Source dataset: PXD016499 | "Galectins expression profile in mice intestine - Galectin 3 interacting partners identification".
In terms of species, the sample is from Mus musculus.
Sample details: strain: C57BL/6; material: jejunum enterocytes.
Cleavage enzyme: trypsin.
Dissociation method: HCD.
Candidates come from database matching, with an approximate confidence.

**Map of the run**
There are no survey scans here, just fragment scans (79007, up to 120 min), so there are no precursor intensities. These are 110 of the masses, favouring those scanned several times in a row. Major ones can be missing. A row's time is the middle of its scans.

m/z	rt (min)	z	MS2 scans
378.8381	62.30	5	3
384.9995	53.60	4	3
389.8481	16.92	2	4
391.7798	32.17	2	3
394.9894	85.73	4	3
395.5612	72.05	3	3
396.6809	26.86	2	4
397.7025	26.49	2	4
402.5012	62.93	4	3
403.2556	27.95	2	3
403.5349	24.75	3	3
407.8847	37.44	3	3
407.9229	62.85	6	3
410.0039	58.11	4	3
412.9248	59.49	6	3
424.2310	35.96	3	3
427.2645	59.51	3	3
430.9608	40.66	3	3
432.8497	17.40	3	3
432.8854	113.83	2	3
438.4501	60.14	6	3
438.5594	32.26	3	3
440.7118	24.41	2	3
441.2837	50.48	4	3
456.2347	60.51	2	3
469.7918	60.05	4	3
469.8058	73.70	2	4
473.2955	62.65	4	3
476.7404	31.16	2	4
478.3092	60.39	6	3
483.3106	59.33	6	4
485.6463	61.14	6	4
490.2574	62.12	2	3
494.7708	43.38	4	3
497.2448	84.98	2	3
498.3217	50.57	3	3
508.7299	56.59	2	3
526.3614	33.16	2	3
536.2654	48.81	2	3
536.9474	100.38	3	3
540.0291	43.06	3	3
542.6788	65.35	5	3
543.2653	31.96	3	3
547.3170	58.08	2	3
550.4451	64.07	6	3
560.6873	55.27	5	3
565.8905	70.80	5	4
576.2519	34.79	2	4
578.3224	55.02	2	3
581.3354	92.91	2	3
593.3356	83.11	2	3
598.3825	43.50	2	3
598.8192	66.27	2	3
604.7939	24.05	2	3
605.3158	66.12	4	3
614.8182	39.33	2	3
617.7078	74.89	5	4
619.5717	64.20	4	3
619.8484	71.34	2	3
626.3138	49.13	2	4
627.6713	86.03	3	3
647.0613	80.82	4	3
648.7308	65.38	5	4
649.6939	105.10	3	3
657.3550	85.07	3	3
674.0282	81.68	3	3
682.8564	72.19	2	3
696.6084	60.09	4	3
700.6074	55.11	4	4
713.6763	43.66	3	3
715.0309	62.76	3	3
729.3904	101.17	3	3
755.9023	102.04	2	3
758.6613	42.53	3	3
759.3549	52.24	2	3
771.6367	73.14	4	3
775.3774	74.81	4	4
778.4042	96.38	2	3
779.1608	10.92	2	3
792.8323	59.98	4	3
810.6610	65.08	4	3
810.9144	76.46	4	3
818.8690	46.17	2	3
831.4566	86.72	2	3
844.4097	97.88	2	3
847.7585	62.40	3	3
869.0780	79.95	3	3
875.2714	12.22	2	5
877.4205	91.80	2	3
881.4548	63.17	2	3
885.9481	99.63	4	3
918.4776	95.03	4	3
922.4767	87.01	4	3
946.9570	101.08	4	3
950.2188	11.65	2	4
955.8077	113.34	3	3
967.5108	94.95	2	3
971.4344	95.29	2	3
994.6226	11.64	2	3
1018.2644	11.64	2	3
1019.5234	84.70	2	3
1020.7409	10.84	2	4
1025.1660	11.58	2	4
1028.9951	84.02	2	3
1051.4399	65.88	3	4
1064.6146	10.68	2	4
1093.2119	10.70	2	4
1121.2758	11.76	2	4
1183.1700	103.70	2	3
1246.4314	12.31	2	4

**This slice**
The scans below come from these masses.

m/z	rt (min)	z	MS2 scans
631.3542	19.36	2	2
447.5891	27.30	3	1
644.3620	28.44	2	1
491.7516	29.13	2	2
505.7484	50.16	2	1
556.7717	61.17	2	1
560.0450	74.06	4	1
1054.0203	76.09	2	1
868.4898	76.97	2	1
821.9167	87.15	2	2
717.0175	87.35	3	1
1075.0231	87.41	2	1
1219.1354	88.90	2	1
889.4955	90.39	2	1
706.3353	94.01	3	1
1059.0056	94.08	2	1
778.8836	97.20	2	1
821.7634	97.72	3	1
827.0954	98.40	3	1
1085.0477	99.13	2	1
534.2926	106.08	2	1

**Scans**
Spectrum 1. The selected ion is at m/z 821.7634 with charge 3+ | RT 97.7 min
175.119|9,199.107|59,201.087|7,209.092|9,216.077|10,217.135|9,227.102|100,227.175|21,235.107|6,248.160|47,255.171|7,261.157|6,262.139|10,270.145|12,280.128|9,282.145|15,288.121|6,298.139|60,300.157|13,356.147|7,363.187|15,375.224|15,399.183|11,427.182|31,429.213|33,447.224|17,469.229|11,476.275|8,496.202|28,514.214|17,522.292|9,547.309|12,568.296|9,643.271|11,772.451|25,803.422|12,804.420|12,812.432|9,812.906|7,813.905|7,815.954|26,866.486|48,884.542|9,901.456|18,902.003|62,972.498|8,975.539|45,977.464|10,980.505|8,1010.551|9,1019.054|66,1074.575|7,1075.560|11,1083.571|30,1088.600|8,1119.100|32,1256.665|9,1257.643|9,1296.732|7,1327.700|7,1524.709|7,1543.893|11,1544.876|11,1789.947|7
Peptide: (+26)-EAAESFATSPLSYRPVAIALDTK [0.85]; other [0.15]
Matched peaks:
175.119|9 n/a,199.107|59 a2,201.087|7 int(AE),209.092|9 b2-18,216.077|10 n/a,217.135|9 n/a,227.102|100 b2,227.175|21 n/a,235.107|6 int(SF),248.160|47 y2,255.171|7 n/a,261.157|6 n/a,262.139|10 n/a,270.145|12 a3,280.128|9 b3-18,282.145|15 n/a,288.121|6 int(AES),298.139|60 b3,300.157|13 int(ALD),356.147|7 n/a,363.187|15 y3,375.224|15 n/a,399.183|11 n/a,427.182|31 b4,429.213|33 n/a,447.224|17 n/a,469.229|11 n/a,476.275|8 y4,496.202|28 b5-18,514.214|17 b5,522.292|9 n/a,547.309|12 y5,568.296|9 n/a,643.271|11 b6-18,772.451|25 y14^2+,803.422|12 n/a,804.420|12 n/a,812.432|9 n/a,812.906|7 n/a,813.905|7 n/a,815.954|26 y15^2+,866.486|48 y16^2+,884.542|9 n/a,901.456|18 n/a,902.003|62 y17^2+,972.498|8 n/a,975.539|45 y18^2+,977.464|10 n/a,980.505|8 n/a,1010.551|9 n/a,1019.054|66 y19^2+,1074.575|7 y20-18^2+,1075.560|11 n/a,1083.571|30 y20^2+,1088.600|8 n/a,1119.100|32 y21^2+,1256.665|9 n/a,1257.643|9 n/a,1296.732|7 n/a,1327.700|7 n/a,1524.709|7 n/a,1543.893|11 y14,1544.876|11 n/a,1789.947|7 n/a

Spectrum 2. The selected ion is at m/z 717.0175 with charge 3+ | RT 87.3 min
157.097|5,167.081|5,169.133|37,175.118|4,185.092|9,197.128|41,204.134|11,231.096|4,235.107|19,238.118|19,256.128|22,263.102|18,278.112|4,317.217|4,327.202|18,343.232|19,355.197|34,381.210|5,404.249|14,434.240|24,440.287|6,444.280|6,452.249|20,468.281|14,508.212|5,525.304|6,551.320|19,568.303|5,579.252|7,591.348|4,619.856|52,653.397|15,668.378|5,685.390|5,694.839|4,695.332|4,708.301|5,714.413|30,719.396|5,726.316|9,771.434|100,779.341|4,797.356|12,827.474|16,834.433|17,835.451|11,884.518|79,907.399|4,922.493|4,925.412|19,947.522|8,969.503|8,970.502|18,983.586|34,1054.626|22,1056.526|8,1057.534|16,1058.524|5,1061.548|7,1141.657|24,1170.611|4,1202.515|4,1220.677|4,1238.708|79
Peptide: (ac)-EGAAHAFAQYNLDQFTPVK [0.35]; other [0.65]
Matched peaks:
157.097|5 n/a,167.081|5 n/a,169.133|37 n/a,175.118|4 n/a,185.092|9 n/a,197.128|41 n/a,204.134|11 n/a,231.096|4 n/a,235.107|19 n/a,238.118|19 n/a,256.128|22 n/a,263.102|18 n/a,278.112|4 n/a,317.217|4 n/a,327.202|18 n/a,343.232|19 y3,355.197|34 n/a,381.210|5 n/a,404.249|14 n/a,434.240|24 n/a,440.287|6 n/a,444.280|6 y4,452.249|20 n/a,468.281|14 n/a,508.212|5 b5,525.304|6 n/a,551.320|19 n/a,568.303|5 n/a,579.252|7 b6,591.348|4 y5,619.856|52 n/a,653.397|15 n/a,668.378|5 n/a,685.390|5 n/a,694.839|4 n/a,695.332|4 n/a,708.301|5 b7-18,714.413|30 n/a,719.396|5 y6,726.316|9 b7,771.434|100 n/a,779.341|4 b8-18,797.356|12 b8,827.474|16 n/a,834.433|17 y7,835.451|11 n/a,884.518|79 n/a,907.399|4 b9-18,922.493|4 n/a,925.412|19 b9,947.522|8 y8,969.503|8 n/a,970.502|18 n/a,983.586|34 n/a,1054.626|22 n/a,1056.526|8 n/a,1057.534|16 n/a,1058.524|5 n/a,1061.548|7 y9,1141.657|24 n/a,1170.611|4 n/a,1202.515|4 b11,1220.677|4 n/a,1238.708|79 n/a

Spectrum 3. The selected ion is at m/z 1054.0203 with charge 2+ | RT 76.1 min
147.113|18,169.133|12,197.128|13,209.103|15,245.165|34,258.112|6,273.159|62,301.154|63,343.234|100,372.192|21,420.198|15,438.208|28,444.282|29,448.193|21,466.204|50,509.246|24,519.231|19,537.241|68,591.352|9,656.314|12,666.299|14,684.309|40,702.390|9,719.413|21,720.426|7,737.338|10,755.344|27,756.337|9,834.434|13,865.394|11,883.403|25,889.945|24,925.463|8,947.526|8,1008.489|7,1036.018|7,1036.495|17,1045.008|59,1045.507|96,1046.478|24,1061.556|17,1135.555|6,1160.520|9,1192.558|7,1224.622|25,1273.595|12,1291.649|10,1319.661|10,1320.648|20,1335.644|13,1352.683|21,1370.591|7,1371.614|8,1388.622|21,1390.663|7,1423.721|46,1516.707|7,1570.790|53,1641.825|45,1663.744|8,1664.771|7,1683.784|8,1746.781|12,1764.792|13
Peptide: EGAAHAFAQYNLDQFTPVK [0.99]
Matched peaks:
147.113|18 y1,169.133|12 int(PV-28),197.128|13 int(PV),209.103|15 int(AH),245.165|34 n/a,258.112|6 n/a,273.159|62 n/a,301.154|63 n/a,343.234|100 y3,372.192|21 n/a,420.198|15 n/a,438.208|28 a5,444.282|29 y4,448.193|21 b5-18,466.204|50 b5,509.246|24 a6,519.231|19 b6-18,537.241|68 b6,591.352|9 y5,656.314|12 a7,666.299|14 b7-18,684.309|40 b7,702.390|9 n/a,719.413|21 y6,720.426|7 n/a,737.338|10 b8-18,755.344|27 b8,756.337|9 n/a,834.434|13 y7,865.394|11 b9-18,883.403|25 b9,889.945|24 y15^2+,925.463|8 y16^2+,947.526|8 y8,1008.489|7 n/a,1036.018|7 n/a,1036.495|17 n/a,1045.008|59 parent-18^2+,1045.507|96 parent-17^2+,1046.478|24 n/a,1061.556|17 y9,1135.555|6 n/a,1160.520|9 b11,1192.558|7 n/a,1224.622|25 y10,1273.595|12 b12,1291.649|10 n/a,1319.661|10 n/a,1320.648|20 n/a,1335.644|13 n/a,1352.683|21 y11,1370.591|7 n/a,1371.614|8 n/a,1388.622|21 b13,1390.663|7 n/a,1423.721|46 y12,1516.707|7 n/a,1570.790|53 y13,1641.825|45 y14,1663.744|8 b15,1664.771|7 n/a,1683.784|8 n/a,1746.781|12 b16-18,1764.792|13 b16

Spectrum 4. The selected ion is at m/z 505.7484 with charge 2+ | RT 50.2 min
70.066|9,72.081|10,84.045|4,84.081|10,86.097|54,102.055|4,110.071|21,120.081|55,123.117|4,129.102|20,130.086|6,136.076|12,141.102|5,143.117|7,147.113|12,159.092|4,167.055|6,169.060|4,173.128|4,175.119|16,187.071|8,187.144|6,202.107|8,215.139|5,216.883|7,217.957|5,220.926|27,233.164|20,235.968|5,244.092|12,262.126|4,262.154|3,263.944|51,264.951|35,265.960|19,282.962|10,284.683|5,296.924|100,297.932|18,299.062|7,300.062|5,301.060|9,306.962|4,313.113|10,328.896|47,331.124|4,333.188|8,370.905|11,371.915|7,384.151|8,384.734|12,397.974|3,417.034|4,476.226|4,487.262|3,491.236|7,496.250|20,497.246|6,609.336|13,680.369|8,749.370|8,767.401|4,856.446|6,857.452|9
Peptide: (fo)-SAGSALYASR [0.70]; S(fo)AGSALYASR [0.15]
Matched peaks, taking the likeliest candidate:
70.066|9 n/a,72.081|10 n/a,84.045|4 n/a,84.081|10 n/a,86.097|54 imm(L/I),102.055|4 n/a,110.071|21 n/a,120.081|55 n/a,123.117|4 n/a,129.102|20 n/a,130.086|6 n/a,136.076|12 imm(Y),141.102|5 n/a,143.117|7 n/a,147.113|12 n/a,159.092|4 n/a,167.055|6 n/a,169.060|4 b2-18,173.128|4 n/a,175.119|16 y1,187.071|8 b2,187.144|6 n/a,202.107|8 n/a,215.139|5 n/a,216.883|7 n/a,217.957|5 n/a,220.926|27 n/a,233.164|20 n/a,235.968|5 n/a,244.092|12 b3,262.126|4 n/a,262.154|3 y2,263.944|51 n/a,264.951|35 n/a,265.960|19 n/a,282.962|10 n/a,284.683|5 n/a,296.924|100 n/a,297.932|18 n/a,299.062|7 n/a,300.062|5 n/a,301.060|9 n/a,306.962|4 n/a,313.113|10 b4-18,328.896|47 n/a,331.124|4 b4,333.188|8 y3,370.905|11 n/a,371.915|7 n/a,384.151|8 b5-18,384.734|12 n/a,397.974|3 n/a,417.034|4 n/a,476.226|4 n/a,487.262|3 n/a,491.236|7 n/a,496.250|20 y4,497.246|6 n/a,609.336|13 y5,680.369|8 y6,749.370|8 n/a,767.401|4 y7,856.446|6 n/a,857.452|9 n/a

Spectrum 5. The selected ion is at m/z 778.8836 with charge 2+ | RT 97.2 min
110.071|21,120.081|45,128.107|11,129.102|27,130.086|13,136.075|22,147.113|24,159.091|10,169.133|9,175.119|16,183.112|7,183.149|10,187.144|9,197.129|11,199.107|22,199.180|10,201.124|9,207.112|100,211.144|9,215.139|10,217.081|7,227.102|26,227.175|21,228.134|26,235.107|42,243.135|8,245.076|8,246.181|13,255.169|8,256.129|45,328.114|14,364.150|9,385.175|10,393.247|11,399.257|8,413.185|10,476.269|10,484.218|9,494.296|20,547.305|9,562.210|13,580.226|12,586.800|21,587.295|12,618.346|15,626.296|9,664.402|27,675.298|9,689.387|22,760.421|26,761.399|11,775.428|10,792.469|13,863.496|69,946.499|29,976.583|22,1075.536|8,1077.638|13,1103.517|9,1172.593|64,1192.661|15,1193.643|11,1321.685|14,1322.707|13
Peptide: (fo)-NLEPEWAAAATEVK [0.85]; other [0.15]
Matched peaks:
110.071|21 n/a,120.081|45 n/a,128.107|11 n/a,129.102|27 y1-18,130.086|13 y1-17,136.075|22 n/a,147.113|24 y1,159.091|10 imm(W),169.133|9 n/a,175.119|16 n/a,183.112|7 n/a,183.149|10 n/a,187.144|9 n/a,197.129|11 n/a,199.107|22 n/a,199.180|10 n/a,201.124|9 n/a,207.112|100 n/a,211.144|9 n/a,215.139|10 n/a,217.081|7 n/a,227.102|26 n/a,227.175|21 n/a,228.134|26 a2,235.107|42 n/a,243.135|8 n/a,245.076|8 n/a,246.181|13 y2,255.169|8 n/a,256.129|45 b2,328.114|14 n/a,364.150|9 n/a,385.175|10 b3,393.247|11 n/a,399.257|8 n/a,413.185|10 n/a,476.269|10 y4,484.218|9 int(PEWA),494.296|20 n/a,547.305|9 y5,562.210|13 n/a,580.226|12 n/a,586.800|21 y11^2+,587.295|12 n/a,618.346|15 y6,626.296|9 int(PEWAAA),664.402|27 n/a,675.298|9 n/a,689.387|22 y7,760.421|26 y8,761.399|11 n/a,775.428|10 n/a,792.469|13 n/a,863.496|69 n/a,946.499|29 y9,976.583|22 n/a,1075.536|8 y10,1077.638|13 n/a,1103.517|9 n/a,1172.593|64 y11,1192.661|15 n/a,1193.643|11 n/a,1321.685|14 n/a,1322.707|13 n/a

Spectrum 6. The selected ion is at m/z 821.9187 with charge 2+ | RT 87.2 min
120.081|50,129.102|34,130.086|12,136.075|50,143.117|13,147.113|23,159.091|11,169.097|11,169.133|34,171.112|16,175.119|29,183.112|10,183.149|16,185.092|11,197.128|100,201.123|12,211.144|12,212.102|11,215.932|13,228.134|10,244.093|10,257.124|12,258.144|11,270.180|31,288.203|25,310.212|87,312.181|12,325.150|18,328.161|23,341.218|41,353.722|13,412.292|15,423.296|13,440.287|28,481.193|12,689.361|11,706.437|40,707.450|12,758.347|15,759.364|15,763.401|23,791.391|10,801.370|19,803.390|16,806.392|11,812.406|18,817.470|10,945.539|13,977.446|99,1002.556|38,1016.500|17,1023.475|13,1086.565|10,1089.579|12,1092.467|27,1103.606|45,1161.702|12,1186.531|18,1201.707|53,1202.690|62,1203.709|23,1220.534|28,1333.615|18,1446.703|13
Peptide: (+26)-VALLQDPEFYEHR [0.85]; other [0.15]
Matched peaks:
120.081|50 imm(F),129.102|34 n/a,130.086|12 n/a,136.075|50 imm(Y),143.117|13 n/a,147.113|23 n/a,159.091|11 n/a,169.097|11 n/a,169.133|34 a2,171.112|16 n/a,175.119|29 y1,183.112|10 n/a,183.149|16 n/a,185.092|11 n/a,197.128|100 b2,201.123|12 n/a,211.144|12 n/a,212.102|11 n/a,215.932|13 n/a,228.134|10 n/a,244.093|10 n/a,257.124|12 n/a,258.144|11 n/a,270.180|31 n/a,288.203|25 n/a,310.212|87 b3,312.181|12 n/a,325.150|18 n/a,328.161|23 n/a,341.218|41 n/a,353.722|13 n/a,412.292|15 n/a,423.296|13 b4,440.287|28 n/a,481.193|12 n/a,689.361|11 n/a,706.437|40 n/a,707.450|12 n/a,758.347|15 n/a,759.364|15 y12^2+,763.401|23 n/a,791.391|10 n/a,801.370|19 n/a,803.390|16 n/a,806.392|11 n/a,812.406|18 n/a,817.470|10 n/a,945.539|13 n/a,977.446|99 y7,1002.556|38 n/a,1016.500|17 n/a,1023.475|13 n/a,1086.565|10 n/a,1089.579|12 n/a,1092.467|27 y8,1103.606|45 n/a,1161.702|12 n/a,1186.531|18 n/a,1201.707|53 n/a,1202.690|62 n/a,1203.709|23 n/a,1220.534|28 y9,1333.615|18 y10,1446.703|13 y11

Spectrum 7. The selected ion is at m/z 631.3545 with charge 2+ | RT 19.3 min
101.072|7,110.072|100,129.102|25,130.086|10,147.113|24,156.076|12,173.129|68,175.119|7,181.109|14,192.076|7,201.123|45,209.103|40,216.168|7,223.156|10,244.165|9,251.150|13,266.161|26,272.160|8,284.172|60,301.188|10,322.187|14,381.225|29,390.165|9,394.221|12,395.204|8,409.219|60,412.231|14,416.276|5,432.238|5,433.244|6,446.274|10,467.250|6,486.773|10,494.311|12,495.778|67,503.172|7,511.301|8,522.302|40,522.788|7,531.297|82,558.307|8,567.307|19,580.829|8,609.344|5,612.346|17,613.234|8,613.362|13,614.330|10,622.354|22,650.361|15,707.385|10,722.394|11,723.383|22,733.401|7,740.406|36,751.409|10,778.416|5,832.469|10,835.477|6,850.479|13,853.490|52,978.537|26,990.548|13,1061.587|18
Peptide: TVAHIQTVQHK [0.99]
Matched peaks:
101.072|7 imm(Q),110.072|100 imm(H),129.102|25 y1-18,130.086|10 y1-17,147.113|24 y1,156.076|12 n/a,173.129|68 a2,175.119|7 n/a,181.109|14 int(AH-28),192.076|7 n/a,201.123|45 b2,209.103|40 int(AH),216.168|7 n/a,223.156|10 int(HI-28),244.165|9 a3,251.150|13 int(HI),266.161|26 y2-18,272.160|8 b3,284.172|60 y2,301.188|10 n/a,322.187|14 int(AHI),381.225|29 a4,390.165|9 n/a,394.221|12 y3-18,395.204|8 y3-17,409.219|60 b4,412.231|14 y3,416.276|5 n/a,432.238|5 n/a,433.244|6 n/a,446.274|10 n/a,467.250|6 n/a,486.773|10 y8-18^2+,494.311|12 a5,495.778|67 y8^2+,503.172|7 n/a,511.301|8 y4,522.302|40 b5,522.788|7 y9-17^2+,531.297|82 y9^2+,558.307|8 b10^2+,567.307|19 n/a,580.829|8 y10^2+,609.344|5 n/a,612.346|17 y5,613.234|8 n/a,613.362|13 n/a,614.330|10 n/a,622.354|22 parent-18^2+,650.361|15 b6,707.385|10 n/a,722.394|11 y6-18,723.383|22 y6-17,733.401|7 b7-18,740.406|36 y6,751.409|10 b7,778.416|5 n/a,832.469|10 b8-18,835.477|6 y7-18,850.479|13 b8,853.490|52 y7,978.537|26 b9,990.548|13 y8,1061.587|18 y9

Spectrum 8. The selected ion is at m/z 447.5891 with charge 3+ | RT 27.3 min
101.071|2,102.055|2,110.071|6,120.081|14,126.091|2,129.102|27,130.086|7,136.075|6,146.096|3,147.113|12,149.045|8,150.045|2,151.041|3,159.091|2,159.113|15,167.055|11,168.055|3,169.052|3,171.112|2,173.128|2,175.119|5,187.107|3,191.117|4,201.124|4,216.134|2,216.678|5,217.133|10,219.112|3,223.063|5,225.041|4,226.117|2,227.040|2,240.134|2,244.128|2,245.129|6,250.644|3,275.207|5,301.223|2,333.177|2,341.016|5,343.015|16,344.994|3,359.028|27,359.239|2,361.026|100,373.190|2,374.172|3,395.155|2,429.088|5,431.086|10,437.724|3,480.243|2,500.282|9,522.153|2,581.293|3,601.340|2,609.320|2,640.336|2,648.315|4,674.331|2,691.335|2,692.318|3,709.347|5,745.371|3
Peptide: none found

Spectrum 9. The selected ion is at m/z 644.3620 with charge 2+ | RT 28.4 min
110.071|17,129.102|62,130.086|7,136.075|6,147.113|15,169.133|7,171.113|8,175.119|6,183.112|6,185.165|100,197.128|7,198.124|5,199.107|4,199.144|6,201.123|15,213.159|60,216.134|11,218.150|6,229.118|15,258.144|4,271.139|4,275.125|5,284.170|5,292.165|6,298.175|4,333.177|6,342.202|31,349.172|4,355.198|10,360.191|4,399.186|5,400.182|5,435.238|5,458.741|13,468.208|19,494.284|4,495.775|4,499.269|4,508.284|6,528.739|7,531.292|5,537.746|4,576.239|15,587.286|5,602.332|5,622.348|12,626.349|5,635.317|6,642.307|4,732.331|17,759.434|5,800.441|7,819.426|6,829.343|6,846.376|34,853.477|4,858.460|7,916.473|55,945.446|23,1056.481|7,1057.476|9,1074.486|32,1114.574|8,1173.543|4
Peptide: no reliable match

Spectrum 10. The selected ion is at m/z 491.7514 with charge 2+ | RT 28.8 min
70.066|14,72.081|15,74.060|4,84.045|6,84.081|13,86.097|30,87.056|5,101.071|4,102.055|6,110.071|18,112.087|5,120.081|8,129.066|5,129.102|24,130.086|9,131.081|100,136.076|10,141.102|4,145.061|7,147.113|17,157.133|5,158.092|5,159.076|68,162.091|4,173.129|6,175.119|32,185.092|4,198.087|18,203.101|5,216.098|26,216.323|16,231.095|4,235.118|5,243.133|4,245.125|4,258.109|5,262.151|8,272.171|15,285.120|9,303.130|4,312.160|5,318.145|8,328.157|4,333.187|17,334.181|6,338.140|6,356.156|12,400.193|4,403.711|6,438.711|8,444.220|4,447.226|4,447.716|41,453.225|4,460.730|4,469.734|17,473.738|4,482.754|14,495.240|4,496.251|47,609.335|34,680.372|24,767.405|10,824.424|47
Peptide: SAGSALYASR [0.99]
Matched peaks:
70.066|14 n/a,72.081|15 n/a,74.060|4 n/a,84.045|6 n/a,84.081|13 n/a,86.097|30 imm(L/I),87.056|5 n/a,101.071|4 int(AG-28),102.055|6 n/a,110.071|18 n/a,112.087|5 imm(R-17),120.081|8 n/a,129.066|5 int(AG),129.102|24 n/a,130.086|9 n/a,131.081|100 a2,136.076|10 imm(Y),141.102|4 n/a,145.061|7 int(GS),147.113|17 n/a,157.133|5 n/a,158.092|5 y1-17,159.076|68 b2,162.091|4 n/a,173.129|6 n/a,175.119|32 y1,185.092|4 n/a,198.087|18 b3-18,203.101|5 n/a,216.098|26 b3,216.323|16 n/a,231.095|4 n/a,235.118|5 n/a,243.133|4 n/a,245.125|4 y2-17,258.109|5 n/a,262.151|8 y2,272.171|15 n/a,285.120|9 b4-18,303.130|4 b4,312.160|5 n/a,318.145|8 n/a,328.157|4 n/a,333.187|17 y3,334.181|6 n/a,338.140|6 n/a,356.156|12 b5-18,400.193|4 n/a,403.711|6 y8-18^2+,438.711|8 n/a,444.220|4 n/a,447.226|4 n/a,447.716|41 n/a,453.225|4 n/a,460.730|4 n/a,469.734|17 n/a,473.738|4 n/a,482.754|14 n/a,495.240|4 n/a,496.251|47 y4,609.335|34 y5,680.372|24 y6,767.405|10 y7,824.424|47 y8

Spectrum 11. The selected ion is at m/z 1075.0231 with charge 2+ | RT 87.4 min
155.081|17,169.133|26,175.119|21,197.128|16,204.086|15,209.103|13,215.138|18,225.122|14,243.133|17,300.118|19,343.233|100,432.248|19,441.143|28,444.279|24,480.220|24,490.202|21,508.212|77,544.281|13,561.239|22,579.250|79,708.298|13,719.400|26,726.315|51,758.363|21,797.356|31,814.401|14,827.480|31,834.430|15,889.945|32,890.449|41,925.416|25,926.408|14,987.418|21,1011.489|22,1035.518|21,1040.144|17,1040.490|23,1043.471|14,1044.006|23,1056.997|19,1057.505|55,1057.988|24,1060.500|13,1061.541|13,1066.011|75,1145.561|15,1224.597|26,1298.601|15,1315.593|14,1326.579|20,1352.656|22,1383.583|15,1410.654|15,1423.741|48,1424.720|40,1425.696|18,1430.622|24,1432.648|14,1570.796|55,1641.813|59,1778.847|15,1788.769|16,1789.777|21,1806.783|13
Compared with scan 3, the neutral mass is about 42.01 Da heavier. Recurring here: that scan's y7, y9, y10, y11, y12, y13, y14 and y15^2+. Shifted by that mass: scan 3's b5 to 508.212, b6 to 579.250, b7 to 726.315, b8 to 797.356, b9 to 925.416.
Peptide: (ac)-EGAAHAFAQYNLDQFTPVK [0.75]; other [0.25]
Matched peaks:
155.081|17 n/a,169.133|26 int(PV-28),175.119|21 n/a,197.128|16 int(PV),204.086|15 n/a,209.103|13 int(AH),215.138|18 n/a,225.122|14 n/a,243.133|17 n/a,300.118|19 b3,343.233|100 y3,432.248|19 n/a,441.143|28 n/a,444.279|24 y4,480.220|24 a5,490.202|21 b5-18,508.212|77 b5,544.281|13 n/a,561.239|22 b6-18,579.250|79 b6,708.298|13 b7-18,719.400|26 y6,726.315|51 b7,758.363|21 n/a,797.356|31 b8,814.401|14 n/a,827.480|31 n/a,834.430|15 y7,889.945|32 y15^2+,890.449|41 y15^2+ 13C,925.416|25 b9,926.408|14 n/a,987.418|21 n/a,1011.489|22 n/a,1035.518|21 n/a,1040.144|17 n/a,1040.490|23 n/a,1043.471|14 n/a,1044.006|23 n/a,1056.997|19 n/a,1057.505|55 n/a,1057.988|24 n/a,1060.500|13 n/a,1061.541|13 y9,1066.011|75 parent-18^2+,1145.561|15 n/a,1224.597|26 y10,1298.601|15 b12-17,1315.593|14 b12,1326.579|20 n/a,1352.656|22 y11,1383.583|15 n/a,1410.654|15 n/a,1423.741|48 y12,1424.720|40 n/a,1425.696|18 n/a,1430.622|24 b13,1432.648|14 n/a,1570.796|55 y13,1641.813|59 y14,1778.847|15 y15,1788.769|16 b16-18,1789.777|21 b16-17,1806.783|13 b16

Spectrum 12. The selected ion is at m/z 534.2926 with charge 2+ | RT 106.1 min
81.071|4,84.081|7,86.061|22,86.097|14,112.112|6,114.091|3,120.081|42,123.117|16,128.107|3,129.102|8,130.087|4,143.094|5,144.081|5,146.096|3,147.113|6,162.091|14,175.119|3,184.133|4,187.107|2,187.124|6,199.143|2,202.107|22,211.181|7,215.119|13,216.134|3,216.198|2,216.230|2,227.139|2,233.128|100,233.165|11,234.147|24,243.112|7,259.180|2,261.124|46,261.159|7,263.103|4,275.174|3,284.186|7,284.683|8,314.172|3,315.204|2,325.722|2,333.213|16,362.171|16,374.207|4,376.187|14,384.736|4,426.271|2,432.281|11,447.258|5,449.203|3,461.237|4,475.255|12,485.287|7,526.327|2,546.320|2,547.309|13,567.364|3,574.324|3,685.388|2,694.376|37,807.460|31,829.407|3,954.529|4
Peptide: (ac)-AFLFDVVSK [0.85]; other [0.15]
Matched peaks:
81.071|4 n/a,84.081|7 imm(K-17),86.061|22 a1,86.097|14 imm(L/I),112.112|6 n/a,114.091|3 n/a,120.081|42 imm(F),123.117|16 n/a,128.107|3 n/a,129.102|8 y1-18,130.087|4 y1-17,143.094|5 n/a,144.081|5 n/a,146.096|3 n/a,147.113|6 y1,162.091|14 n/a,175.119|3 n/a,184.133|4 n/a,187.107|2 int(VS),187.124|6 n/a,199.143|2 int(VV),202.107|22 n/a,211.181|7 n/a,215.119|13 n/a,216.134|3 y2-18,216.198|2 n/a,216.230|2 n/a,227.139|2 n/a,233.128|100 a2,233.165|11 int(FL-28),234.147|24 y2,243.112|7 b2-18,259.180|2 n/a,261.124|46 b2,261.159|7 int(FL),263.103|4 int(FD),275.174|3 n/a,284.186|7 n/a,284.683|8 n/a,314.172|3 int(DVV),315.204|2 y3-18,325.722|2 n/a,333.213|16 y3,362.171|16 int(FDV),374.207|4 b3,376.187|14 int(LFD),384.736|4 n/a,426.271|2 n/a,432.281|11 y4,447.258|5 n/a,449.203|3 n/a,461.237|4 int(FDVV),475.255|12 int(LFDV),485.287|7 n/a,526.327|2 n/a,546.320|2 n/a,547.309|13 y5,567.364|3 n/a,574.324|3 n/a,685.388|2 n/a,694.376|37 y6,807.460|31 y7,829.407|3 n/a,954.529|4 y8

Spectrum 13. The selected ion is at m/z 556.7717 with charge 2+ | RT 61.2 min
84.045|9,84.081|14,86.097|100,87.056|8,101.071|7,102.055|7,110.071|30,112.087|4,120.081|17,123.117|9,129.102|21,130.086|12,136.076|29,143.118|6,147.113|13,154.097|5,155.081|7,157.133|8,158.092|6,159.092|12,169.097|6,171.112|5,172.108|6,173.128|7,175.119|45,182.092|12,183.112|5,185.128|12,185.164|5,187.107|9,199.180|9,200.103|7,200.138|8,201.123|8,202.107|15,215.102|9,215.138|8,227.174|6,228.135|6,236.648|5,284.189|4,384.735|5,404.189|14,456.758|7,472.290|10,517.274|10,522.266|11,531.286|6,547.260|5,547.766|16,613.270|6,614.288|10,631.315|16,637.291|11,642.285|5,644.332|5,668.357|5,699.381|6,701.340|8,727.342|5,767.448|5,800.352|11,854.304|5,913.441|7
Peptide: QAIYDAFER [0.99]
Matched peaks:
84.045|9 imm(E-18),84.081|14 n/a,86.097|100 imm(L/I),87.056|8 n/a,101.071|7 a1,102.055|7 imm(E),110.071|30 n/a,112.087|4 imm(R-17),120.081|17 imm(F),123.117|9 n/a,129.102|21 n/a,130.086|12 n/a,136.076|29 imm(Y),143.118|6 n/a,147.113|13 n/a,154.097|5 n/a,155.081|7 n/a,157.133|8 int(AI-28),158.092|6 y1-17,159.092|12 n/a,169.097|6 n/a,171.112|5 n/a,172.108|6 a2,173.128|7 n/a,175.119|45 y1,182.092|12 b2-18,183.112|5 n/a,185.128|12 int(AI),185.164|5 n/a,187.107|9 n/a,199.180|9 n/a,200.103|7 b2,200.138|8 n/a,201.123|8 n/a,202.107|15 n/a,215.102|9 n/a,215.138|8 n/a,227.174|6 n/a,228.135|6 n/a,236.648|5 n/a,284.189|4 n/a,384.735|5 n/a,404.189|14 n/a,456.758|7 n/a,472.290|10 n/a,517.274|10 n/a,522.266|11 y4,531.286|6 n/a,547.260|5 n/a,547.766|16 parent-18^2+,613.270|6 n/a,614.288|10 n/a,631.315|16 n/a,637.291|11 y5,642.285|5 n/a,644.332|5 n/a,668.357|5 n/a,699.381|6 n/a,701.340|8 n/a,727.342|5 n/a,767.448|5 n/a,800.352|11 y6,854.304|5 n/a,913.441|7 y7

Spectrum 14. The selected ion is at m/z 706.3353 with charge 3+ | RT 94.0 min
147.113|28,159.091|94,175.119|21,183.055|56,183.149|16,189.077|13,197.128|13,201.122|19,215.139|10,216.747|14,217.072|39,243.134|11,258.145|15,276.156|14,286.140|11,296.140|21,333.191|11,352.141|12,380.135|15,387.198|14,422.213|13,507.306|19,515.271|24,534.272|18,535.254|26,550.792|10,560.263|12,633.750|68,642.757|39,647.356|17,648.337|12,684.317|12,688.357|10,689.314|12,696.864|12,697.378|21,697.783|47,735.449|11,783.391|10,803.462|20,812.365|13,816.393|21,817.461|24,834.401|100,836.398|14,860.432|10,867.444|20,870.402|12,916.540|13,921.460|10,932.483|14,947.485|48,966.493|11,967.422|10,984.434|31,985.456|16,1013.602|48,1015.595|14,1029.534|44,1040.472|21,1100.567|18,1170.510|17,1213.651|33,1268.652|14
Peptide: SKENTFYNWLEGLC(cam)VEK [0.99]
Matched peaks:
147.113|28 y1,159.091|94 imm(W),175.119|21 n/a,183.055|56 n/a,183.149|16 n/a,189.077|13 n/a,197.128|13 n/a,201.122|19 n/a,215.139|10 n/a,216.747|14 n/a,217.072|39 n/a,243.134|11 n/a,258.145|15 y2-18,276.156|14 y2,286.140|11 n/a,296.140|21 n/a,333.191|11 n/a,352.141|12 n/a,380.135|15 n/a,387.198|14 n/a,422.213|13 n/a,507.306|19 n/a,515.271|24 n/a,534.272|18 n/a,535.254|26 y4,550.792|10 n/a,560.263|12 b5,633.750|68 n/a,642.757|39 n/a,647.356|17 n/a,648.337|12 y5,684.317|12 n/a,688.357|10 n/a,689.314|12 n/a,696.864|12 n/a,697.378|21 n/a,697.783|47 n/a,735.449|11 n/a,783.391|10 n/a,803.462|20 n/a,812.365|13 n/a,816.393|21 y7-18,817.461|24 n/a,834.401|100 y7,836.398|14 n/a,860.432|10 n/a,867.444|20 n/a,870.402|12 b7,916.540|13 n/a,921.460|10 n/a,932.483|14 n/a,947.485|48 y8,966.493|11 n/a,967.422|10 b8-17,984.434|31 b8,985.456|16 n/a,1013.602|48 n/a,1015.595|14 n/a,1029.534|44 n/a,1040.472|21 n/a,1100.567|18 n/a,1170.510|17 b9,1213.651|33 n/a,1268.652|14 n/a

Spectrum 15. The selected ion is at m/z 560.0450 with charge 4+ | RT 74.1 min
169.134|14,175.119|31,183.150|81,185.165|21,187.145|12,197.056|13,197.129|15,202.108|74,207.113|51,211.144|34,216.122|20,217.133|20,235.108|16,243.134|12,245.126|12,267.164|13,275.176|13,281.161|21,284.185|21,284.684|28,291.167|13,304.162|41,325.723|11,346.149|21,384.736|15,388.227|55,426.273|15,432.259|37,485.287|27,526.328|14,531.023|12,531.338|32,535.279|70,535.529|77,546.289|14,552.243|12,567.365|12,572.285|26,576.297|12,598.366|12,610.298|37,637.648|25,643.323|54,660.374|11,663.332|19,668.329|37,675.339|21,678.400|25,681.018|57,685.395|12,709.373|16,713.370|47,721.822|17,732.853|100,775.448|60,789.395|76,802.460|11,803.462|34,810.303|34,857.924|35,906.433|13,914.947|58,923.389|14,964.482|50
Peptide: VPIVNHLEFLRDEELEER [0.99]
Matched peaks:
169.134|14 a2,175.119|31 y1,183.150|81 n/a,185.165|21 n/a,187.145|12 n/a,197.056|13 n/a,197.129|15 b2,202.108|74 n/a,207.113|51 n/a,211.144|34 n/a,216.122|20 n/a,217.133|20 n/a,235.108|16 n/a,243.134|12 n/a,245.126|12 n/a,267.164|13 n/a,275.176|13 n/a,281.161|21 n/a,284.185|21 n/a,284.684|28 n/a,291.167|13 n/a,304.162|41 y2,325.723|11 n/a,346.149|21 n/a,384.736|15 n/a,388.227|55 n/a,426.273|15 n/a,432.259|37 n/a,485.287|27 n/a,526.328|14 n/a,531.023|12 n/a,531.338|32 n/a,535.279|70 y17^4+,535.529|77 y17^4+ 13C,546.289|14 y4,552.243|12 n/a,567.365|12 n/a,572.285|26 y13^3+,576.297|12 n/a,598.366|12 n/a,610.298|37 y14^3+,637.648|25 n/a,643.323|54 y15^3+,660.374|11 n/a,663.332|19 n/a,668.329|37 y10^2+,675.339|21 n/a,678.400|25 n/a,681.018|57 y16^3+,685.395|12 n/a,709.373|16 n/a,713.370|47 y17^3+,721.822|17 n/a,732.853|100 y11^2+,775.448|60 n/a,789.395|76 y12^2+,802.460|11 n/a,803.462|34 n/a,810.303|34 n/a,857.924|35 y13^2+,906.433|13 y14-17^2+,914.947|58 y14^2+,923.389|14 n/a,964.482|50 y15^2+

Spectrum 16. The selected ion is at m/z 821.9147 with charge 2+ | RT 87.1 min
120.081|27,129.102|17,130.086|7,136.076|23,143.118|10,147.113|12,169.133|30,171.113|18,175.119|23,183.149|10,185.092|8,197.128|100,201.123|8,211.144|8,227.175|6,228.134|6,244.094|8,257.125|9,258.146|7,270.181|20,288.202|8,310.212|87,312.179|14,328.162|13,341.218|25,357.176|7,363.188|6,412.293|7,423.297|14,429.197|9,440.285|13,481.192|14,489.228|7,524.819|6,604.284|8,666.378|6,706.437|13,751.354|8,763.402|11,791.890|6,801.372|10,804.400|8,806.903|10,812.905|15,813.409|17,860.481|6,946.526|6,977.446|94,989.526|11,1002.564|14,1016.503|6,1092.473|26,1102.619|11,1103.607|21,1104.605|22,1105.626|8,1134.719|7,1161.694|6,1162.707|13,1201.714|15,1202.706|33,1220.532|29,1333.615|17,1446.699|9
Same precursor as scan 6 and at about the same time. Shared peaks include scan 6's b3, b4, y1, y7, y8, y9, y10 and y11.
Peptide: (+26)-VALLQDPEFYEHR [0.85]; other [0.15]
Matched peaks:
120.081|27 imm(F),129.102|17 n/a,130.086|7 n/a,136.076|23 imm(Y),143.118|10 n/a,147.113|12 n/a,169.133|30 a2,171.113|18 n/a,175.119|23 y1,183.149|10 n/a,185.092|8 n/a,197.128|100 b2,201.123|8 n/a,211.144|8 n/a,227.175|6 int(LL),228.134|6 n/a,244.094|8 int(QD),257.125|9 n/a,258.146|7 n/a,270.181|20 n/a,288.202|8 n/a,310.212|87 b3,312.179|14 y2,328.162|13 n/a,341.218|25 n/a,357.176|7 int(LQD),363.188|6 n/a,412.293|7 n/a,423.297|14 b4,429.197|9 n/a,440.285|13 n/a,481.192|14 n/a,489.228|7 y7^2+,524.819|6 n/a,604.284|8 y4,666.378|6 b6,706.437|13 n/a,751.354|8 y5,763.402|11 n/a,791.890|6 n/a,801.372|10 n/a,804.400|8 n/a,806.903|10 n/a,812.905|15 parent-18^2+,813.409|17 parent-17^2+,860.481|6 n/a,946.526|6 n/a,977.446|94 y7,989.526|11 n/a,1002.564|14 n/a,1016.503|6 n/a,1092.473|26 y8,1102.619|11 n/a,1103.607|21 n/a,1104.605|22 n/a,1105.626|8 n/a,1134.719|7 n/a,1161.694|6 n/a,1162.707|13 n/a,1201.714|15 n/a,1202.706|33 n/a,1220.532|29 y9,1333.615|17 y10,1446.699|9 y11

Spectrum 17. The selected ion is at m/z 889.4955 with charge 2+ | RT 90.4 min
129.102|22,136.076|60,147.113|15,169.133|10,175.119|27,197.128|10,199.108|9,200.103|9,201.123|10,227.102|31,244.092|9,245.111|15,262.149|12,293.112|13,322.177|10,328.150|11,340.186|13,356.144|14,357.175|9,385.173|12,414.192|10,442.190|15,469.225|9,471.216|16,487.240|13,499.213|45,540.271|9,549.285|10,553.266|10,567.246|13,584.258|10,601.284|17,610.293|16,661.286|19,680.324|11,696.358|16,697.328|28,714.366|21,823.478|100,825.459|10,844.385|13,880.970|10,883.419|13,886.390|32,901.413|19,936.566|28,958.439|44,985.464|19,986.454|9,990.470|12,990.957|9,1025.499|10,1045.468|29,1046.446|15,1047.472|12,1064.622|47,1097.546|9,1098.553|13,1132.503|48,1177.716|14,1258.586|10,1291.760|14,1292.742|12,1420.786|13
Peptide: (ac)-TTIENIQLPHTLLSR [0.80]; other [0.20]
Matched peaks:
129.102|22 n/a,136.076|60 n/a,147.113|15 n/a,169.133|10 n/a,175.119|27 y1,197.128|10 n/a,199.108|9 n/a,200.103|9 n/a,201.123|10 n/a,227.102|31 b2-18,244.092|9 n/a,245.111|15 b2,262.149|12 y2,293.112|13 n/a,322.177|10 n/a,328.150|11 n/a,340.186|13 b3-18,356.144|14 n/a,357.175|9 int(IEN),385.173|12 n/a,414.192|10 n/a,442.190|15 n/a,469.225|9 b4-18,471.216|16 n/a,487.240|13 b4,499.213|45 n/a,540.271|9 n/a,549.285|10 n/a,553.266|10 n/a,567.246|13 n/a,584.258|10 b5-17,601.284|17 b5,610.293|16 n/a,661.286|19 n/a,680.324|11 n/a,696.358|16 b6-18,697.328|28 b6-17,714.366|21 b6,823.478|100 y7,825.459|10 n/a,844.385|13 n/a,880.970|10 parent-17^2+,883.419|13 n/a,886.390|32 n/a,901.413|19 n/a,936.566|28 y8,958.439|44 n/a,985.464|19 n/a,986.454|9 n/a,990.470|12 n/a,990.957|9 n/a,1025.499|10 n/a,1045.468|29 n/a,1046.446|15 n/a,1047.472|12 n/a,1064.622|47 y9,1097.546|9 n/a,1098.553|13 n/a,1132.503|48 n/a,1177.716|14 y10,1258.586|10 n/a,1291.760|14 y11,1292.742|12 n/a,1420.786|13 y12

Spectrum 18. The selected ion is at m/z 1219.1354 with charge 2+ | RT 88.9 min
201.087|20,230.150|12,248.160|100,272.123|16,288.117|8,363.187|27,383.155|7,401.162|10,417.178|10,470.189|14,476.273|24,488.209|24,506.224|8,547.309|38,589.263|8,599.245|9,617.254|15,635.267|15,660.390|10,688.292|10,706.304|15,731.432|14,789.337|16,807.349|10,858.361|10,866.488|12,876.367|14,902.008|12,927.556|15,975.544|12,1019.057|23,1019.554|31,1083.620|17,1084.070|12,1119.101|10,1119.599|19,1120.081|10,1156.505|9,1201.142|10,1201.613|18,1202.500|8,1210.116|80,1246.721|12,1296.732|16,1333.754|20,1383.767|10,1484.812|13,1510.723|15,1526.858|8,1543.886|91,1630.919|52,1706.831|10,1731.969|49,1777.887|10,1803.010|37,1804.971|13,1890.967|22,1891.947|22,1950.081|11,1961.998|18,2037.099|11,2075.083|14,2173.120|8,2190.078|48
Compared with scan 1, this peptide measures about 26.01 Da lighter. Shared peaks include scan 1's y4, y5, y14, y16^2+, y17^2+, y18^2+, y19^2+ and y21^2+. Shifted by that mass: that scan's b2 to 201.087, b3 to 272.123, b4 to 401.162.
Peptide: EAAESFATSPLSYRPVAIALDTK [0.99]
Matched peaks:
201.087|20 b2,230.150|12 y2-18,248.160|100 y2,272.123|16 b3,288.117|8 int(AES),363.187|27 y3,383.155|7 b4-18,401.162|10 b4,417.178|10 n/a,470.189|14 b5-18,476.273|24 y4,488.209|24 n/a,506.224|8 n/a,547.309|38 y5,589.263|8 n/a,599.245|9 n/a,617.254|15 b6-18,635.267|15 b6,660.390|10 y6,688.292|10 b7-18,706.304|15 b7,731.432|14 y7,789.337|16 b8-18,807.349|10 b8,858.361|10 n/a,866.488|12 y16^2+,876.367|14 b9-18,902.008|12 y17^2+,927.556|15 y9,975.544|12 y18^2+,1019.057|23 y19^2+,1019.554|31 y19^2+ 13C,1083.620|17 n/a,1084.070|12 n/a,1119.101|10 y21^2+,1119.599|19 y21^2+ 13C,1120.081|10 n/a,1156.505|9 n/a,1201.142|10 n/a,1201.613|18 n/a,1202.500|8 n/a,1210.116|80 parent-18^2+,1246.721|12 y11,1296.732|16 n/a,1333.754|20 y12,1383.767|10 n/a,1484.812|13 n/a,1510.723|15 b14,1526.858|8 y14-17,1543.886|91 y14,1630.919|52 y15,1706.831|10 b16,1731.969|49 y16,1777.887|10 b17,1803.010|37 y17,1804.971|13 n/a,1890.967|22 b18,1891.947|22 n/a,1950.081|11 y18,1961.998|18 b19,2037.099|11 y19,2075.083|14 b20,2173.120|8 n/a,2190.078|48 b21

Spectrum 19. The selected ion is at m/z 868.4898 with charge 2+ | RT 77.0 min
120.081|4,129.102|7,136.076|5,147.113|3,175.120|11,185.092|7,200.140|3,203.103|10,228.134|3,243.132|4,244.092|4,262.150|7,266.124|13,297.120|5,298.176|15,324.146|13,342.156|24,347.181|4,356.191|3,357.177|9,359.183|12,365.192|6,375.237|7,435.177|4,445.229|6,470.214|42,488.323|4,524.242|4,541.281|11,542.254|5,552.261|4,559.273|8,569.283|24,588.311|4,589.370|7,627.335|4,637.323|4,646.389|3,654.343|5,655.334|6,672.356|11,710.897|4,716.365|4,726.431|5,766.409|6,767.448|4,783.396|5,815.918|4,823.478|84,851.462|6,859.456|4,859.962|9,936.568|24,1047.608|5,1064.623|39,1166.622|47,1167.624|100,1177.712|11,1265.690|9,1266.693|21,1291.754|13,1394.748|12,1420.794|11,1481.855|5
Peptide: TTIENIQLPHTLLSR [0.99]
Matched peaks:
120.081|4 n/a,129.102|7 n/a,136.076|5 n/a,147.113|3 n/a,175.120|11 y1,185.092|7 b2-18,200.140|3 int(NI-28),203.103|10 b2,228.134|3 int(NI),243.132|4 n/a,244.092|4 int(EN),262.150|7 y2,266.124|13 n/a,297.120|5 n/a,298.176|15 b3-18,324.146|13 n/a,342.156|24 n/a,347.181|4 n/a,356.191|3 int(NIQ),357.177|9 int(IEN),359.183|12 n/a,365.192|6 n/a,375.237|7 y3,435.177|4 n/a,445.229|6 b4,470.214|42 n/a,488.323|4 y4,524.242|4 n/a,541.281|11 n/a,542.254|5 b5-17,552.261|4 n/a,559.273|8 b5,569.283|24 n/a,588.311|4 n/a,589.370|7 y5,627.335|4 n/a,637.323|4 n/a,646.389|3 y11^2+,654.343|5 b6-18,655.334|6 b6-17,672.356|11 b6,710.897|4 y12^2+,716.365|4 n/a,726.431|5 y6,766.409|6 n/a,767.448|4 y13^2+,783.396|5 b7-17,815.918|4 n/a,823.478|84 y7,851.462|6 n/a,859.456|4 n/a,859.962|9 n/a,936.568|24 y8,1047.608|5 y9-17,1064.623|39 y9,1166.622|47 n/a,1167.624|100 n/a,1177.712|11 y10,1265.690|9 n/a,1266.693|21 n/a,1291.754|13 y11,1394.748|12 n/a,1420.794|11 y12,1481.855|5 n/a
Looks chimeric with: GFHQVPFASTVFIER (2+), giving b3 342.156 | b4 470.214 | b5 569.283 | y7 851.462 | y10 1166.622 | y11 1265.690

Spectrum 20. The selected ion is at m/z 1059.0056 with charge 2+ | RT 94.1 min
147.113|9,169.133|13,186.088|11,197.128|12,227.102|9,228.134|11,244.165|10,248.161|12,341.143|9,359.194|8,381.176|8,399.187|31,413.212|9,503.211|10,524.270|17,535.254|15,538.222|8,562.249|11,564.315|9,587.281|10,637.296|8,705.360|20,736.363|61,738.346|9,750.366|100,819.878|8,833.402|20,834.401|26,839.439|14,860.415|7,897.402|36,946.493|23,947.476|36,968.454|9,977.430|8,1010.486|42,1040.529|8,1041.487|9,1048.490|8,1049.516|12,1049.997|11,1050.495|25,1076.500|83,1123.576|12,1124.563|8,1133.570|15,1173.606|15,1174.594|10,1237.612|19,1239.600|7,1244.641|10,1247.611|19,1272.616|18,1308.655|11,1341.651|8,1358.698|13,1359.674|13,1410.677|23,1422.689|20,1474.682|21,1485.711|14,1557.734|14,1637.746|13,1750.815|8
Same neutral mass as scan 14, at another charge and at about the same time. Recurring here: that scan's y1, y4, y7 and y8.
Peptide: SKENTFYNWLEGLC(cam)VEK [0.99]
Matched peaks:
147.113|9 y1,169.133|13 n/a,186.088|11 n/a,197.128|12 n/a,227.102|9 n/a,228.134|11 n/a,244.165|10 n/a,248.161|12 n/a,341.143|9 n/a,359.194|8 n/a,381.176|8 n/a,399.187|31 n/a,413.212|9 n/a,503.211|10 n/a,524.270|17 n/a,535.254|15 y4,538.222|8 n/a,562.249|11 n/a,564.315|9 n/a,587.281|10 n/a,637.296|8 n/a,705.360|20 y6,736.363|61 n/a,738.346|9 n/a,750.366|100 n/a,819.878|8 n/a,833.402|20 n/a,834.401|26 y7,839.439|14 n/a,860.415|7 n/a,897.402|36 n/a,946.493|23 n/a,947.476|36 y8,968.454|9 n/a,977.430|8 b16-17^2+,1010.486|42 n/a,1040.529|8 n/a,1041.487|9 n/a,1048.490|8 n/a,1049.516|12 n/a,1049.997|11 parent-18^2+,1050.495|25 parent-17^2+,1076.500|83 n/a,1123.576|12 n/a,1124.563|8 n/a,1133.570|15 y9,1173.606|15 n/a,1174.594|10 n/a,1237.612|19 n/a,1239.600|7 n/a,1244.641|10 n/a,1247.611|19 y10,1272.616|18 n/a,1308.655|11 n/a,1341.651|8 n/a,1358.698|13 n/a,1359.674|13 n/a,1410.677|23 y11,1422.689|20 n/a,1474.682|21 n/a,1485.711|14 n/a,1557.734|14 y12,1637.746|13 n/a,1750.815|8 n/a

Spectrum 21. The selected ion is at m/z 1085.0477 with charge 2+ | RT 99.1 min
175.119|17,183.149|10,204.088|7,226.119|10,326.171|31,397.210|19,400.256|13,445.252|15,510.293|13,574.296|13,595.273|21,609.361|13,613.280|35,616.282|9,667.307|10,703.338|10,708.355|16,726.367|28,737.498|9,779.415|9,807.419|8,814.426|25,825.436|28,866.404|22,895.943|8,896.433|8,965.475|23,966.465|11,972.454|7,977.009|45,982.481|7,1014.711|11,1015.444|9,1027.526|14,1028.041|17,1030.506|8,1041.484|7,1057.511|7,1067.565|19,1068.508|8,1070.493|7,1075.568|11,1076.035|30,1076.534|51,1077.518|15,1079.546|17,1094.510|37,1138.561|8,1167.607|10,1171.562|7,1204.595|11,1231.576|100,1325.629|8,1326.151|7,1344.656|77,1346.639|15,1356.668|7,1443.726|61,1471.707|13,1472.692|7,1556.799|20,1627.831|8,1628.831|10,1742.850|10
Peptide: DTPLDAIVIHEVYEEGAAAR [0.99]
Matched peaks:
175.119|17 y1,183.149|10 n/a,204.088|7 n/a,226.119|10 n/a,326.171|31 int(PLD),397.210|19 int(PLDA),400.256|13 n/a,445.252|15 y5,510.293|13 int(PLDAI),574.296|13 y6,595.273|21 b6-18,609.361|13 int(PLDAIV),613.280|35 b6,616.282|9 y11^2+,667.307|10 n/a,703.338|10 y7,708.355|16 b7-18,726.367|28 b7,737.498|9 n/a,779.415|9 n/a,807.419|8 b8-18,814.426|25 y15^2+,825.436|28 b8,866.404|22 y8,895.943|8 n/a,896.433|8 n/a,965.475|23 y9,966.465|11 n/a,972.454|7 n/a,977.009|45 y18^2+,982.481|7 n/a,1014.711|11 n/a,1015.444|9 n/a,1027.526|14 y19^2+,1028.041|17 n/a,1030.506|8 n/a,1041.484|7 n/a,1057.511|7 n/a,1067.565|19 n/a,1068.508|8 n/a,1070.493|7 n/a,1075.568|11 b10,1076.035|30 parent-18^2+,1076.534|51 parent-17^2+,1077.518|15 n/a,1079.546|17 n/a,1094.510|37 y10,1138.561|8 n/a,1167.607|10 n/a,1171.562|7 n/a,1204.595|11 n/a,1231.576|100 y11,1325.629|8 n/a,1326.151|7 n/a,1344.656|77 y12,1346.639|15 n/a,1356.668|7 n/a,1443.726|61 y13,1471.707|13 n/a,1472.692|7 n/a,1556.799|20 y14,1627.831|8 y15,1628.831|10 y15 13C,1742.850|10 y16

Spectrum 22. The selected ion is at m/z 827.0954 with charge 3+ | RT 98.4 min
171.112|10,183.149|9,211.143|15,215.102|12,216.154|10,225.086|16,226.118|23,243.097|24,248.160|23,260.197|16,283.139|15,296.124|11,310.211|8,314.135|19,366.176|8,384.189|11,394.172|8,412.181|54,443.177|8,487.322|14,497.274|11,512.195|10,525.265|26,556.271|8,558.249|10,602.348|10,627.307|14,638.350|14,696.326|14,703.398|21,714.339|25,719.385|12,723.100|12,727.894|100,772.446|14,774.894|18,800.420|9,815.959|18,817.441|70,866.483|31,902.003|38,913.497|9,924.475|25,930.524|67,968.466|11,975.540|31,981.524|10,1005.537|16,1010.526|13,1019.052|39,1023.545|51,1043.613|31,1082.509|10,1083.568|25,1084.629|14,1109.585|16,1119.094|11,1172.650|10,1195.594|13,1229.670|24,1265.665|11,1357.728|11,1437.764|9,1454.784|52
Peptide: (ac)-EAAESFATSPLSYRPVAIALDTK [0.30]; other [0.70]
Matched peaks:
171.112|10 n/a,183.149|9 n/a,211.143|15 n/a,215.102|12 a2,216.154|10 n/a,225.086|16 b2-18,226.118|23 n/a,243.097|24 b2,248.160|23 y2,260.197|16 n/a,283.139|15 n/a,296.124|11 b3-18,310.211|8 n/a,314.135|19 b3,366.176|8 n/a,384.189|11 n/a,394.172|8 n/a,412.181|54 n/a,443.177|8 b4,487.322|14 n/a,497.274|11 n/a,512.195|10 b5-18,525.265|26 n/a,556.271|8 n/a,558.249|10 n/a,602.348|10 n/a,627.307|14 n/a,638.350|14 n/a,696.326|14 n/a,703.398|21 n/a,714.339|25 n/a,719.385|12 n/a,723.100|12 n/a,727.894|100 n/a,772.446|14 y14^2+,774.894|18 n/a,800.420|9 n/a,815.959|18 y15^2+,817.441|70 n/a,866.483|31 y16^2+,902.003|38 y17^2+,913.497|9 n/a,924.475|25 n/a,930.524|67 n/a,968.466|11 n/a,975.540|31 y18^2+,981.524|10 n/a,1005.537|16 n/a,1010.526|13 n/a,1019.052|39 y19^2+,1023.545|51 n/a,1043.613|31 n/a,1082.509|10 n/a,1083.568|25 y20^2+,1084.629|14 n/a,1109.585|16 n/a,1119.094|11 y21^2+,1172.650|10 n/a,1195.594|13 n/a,1229.670|24 n/a,1265.665|11 n/a,1357.728|11 n/a,1437.764|9 n/a,1454.784|52 n/a

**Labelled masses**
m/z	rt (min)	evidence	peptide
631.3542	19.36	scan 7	TVAHIQTVQHK
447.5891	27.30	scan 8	not assigned
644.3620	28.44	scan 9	not assigned
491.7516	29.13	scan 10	SAGSALYASR
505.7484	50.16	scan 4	(fo)-SAGSALYASR (site uncertain)
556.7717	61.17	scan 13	QAIYDAFER
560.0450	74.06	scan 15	VPIVNHLEFLRDEELEER
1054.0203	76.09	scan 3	EGAAHAFAQYNLDQFTPVK
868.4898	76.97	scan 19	TTIENIQLPHTLLSR
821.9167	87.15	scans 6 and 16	(+26)-VALLQDPEFYEHR
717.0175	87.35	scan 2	(ac)-EGAAHAFAQYNLDQFTPVK (only a guess)
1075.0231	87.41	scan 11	(ac)-EGAAHAFAQYNLDQFTPVK (uncertain)
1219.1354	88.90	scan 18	EAAESFATSPLSYRPVAIALDTK
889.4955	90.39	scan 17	(ac)-TTIENIQLPHTLLSR (uncertain)
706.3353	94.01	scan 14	SKENTFYNWLEGLC(cam)VEK
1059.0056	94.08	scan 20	SKENTFYNWLEGLC(cam)VEK
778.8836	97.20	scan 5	(fo)-NLEPEWAAAATEVK
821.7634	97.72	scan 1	(+26)-EAAESFATSPLSYRPVAIALDTK
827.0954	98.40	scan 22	(ac)-EAAESFATSPLSYRPVAIALDTK (only a guess)
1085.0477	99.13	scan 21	DTPLDAIVIHEVYEEGAAAR
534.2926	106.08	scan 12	(ac)-AFLFDVVSK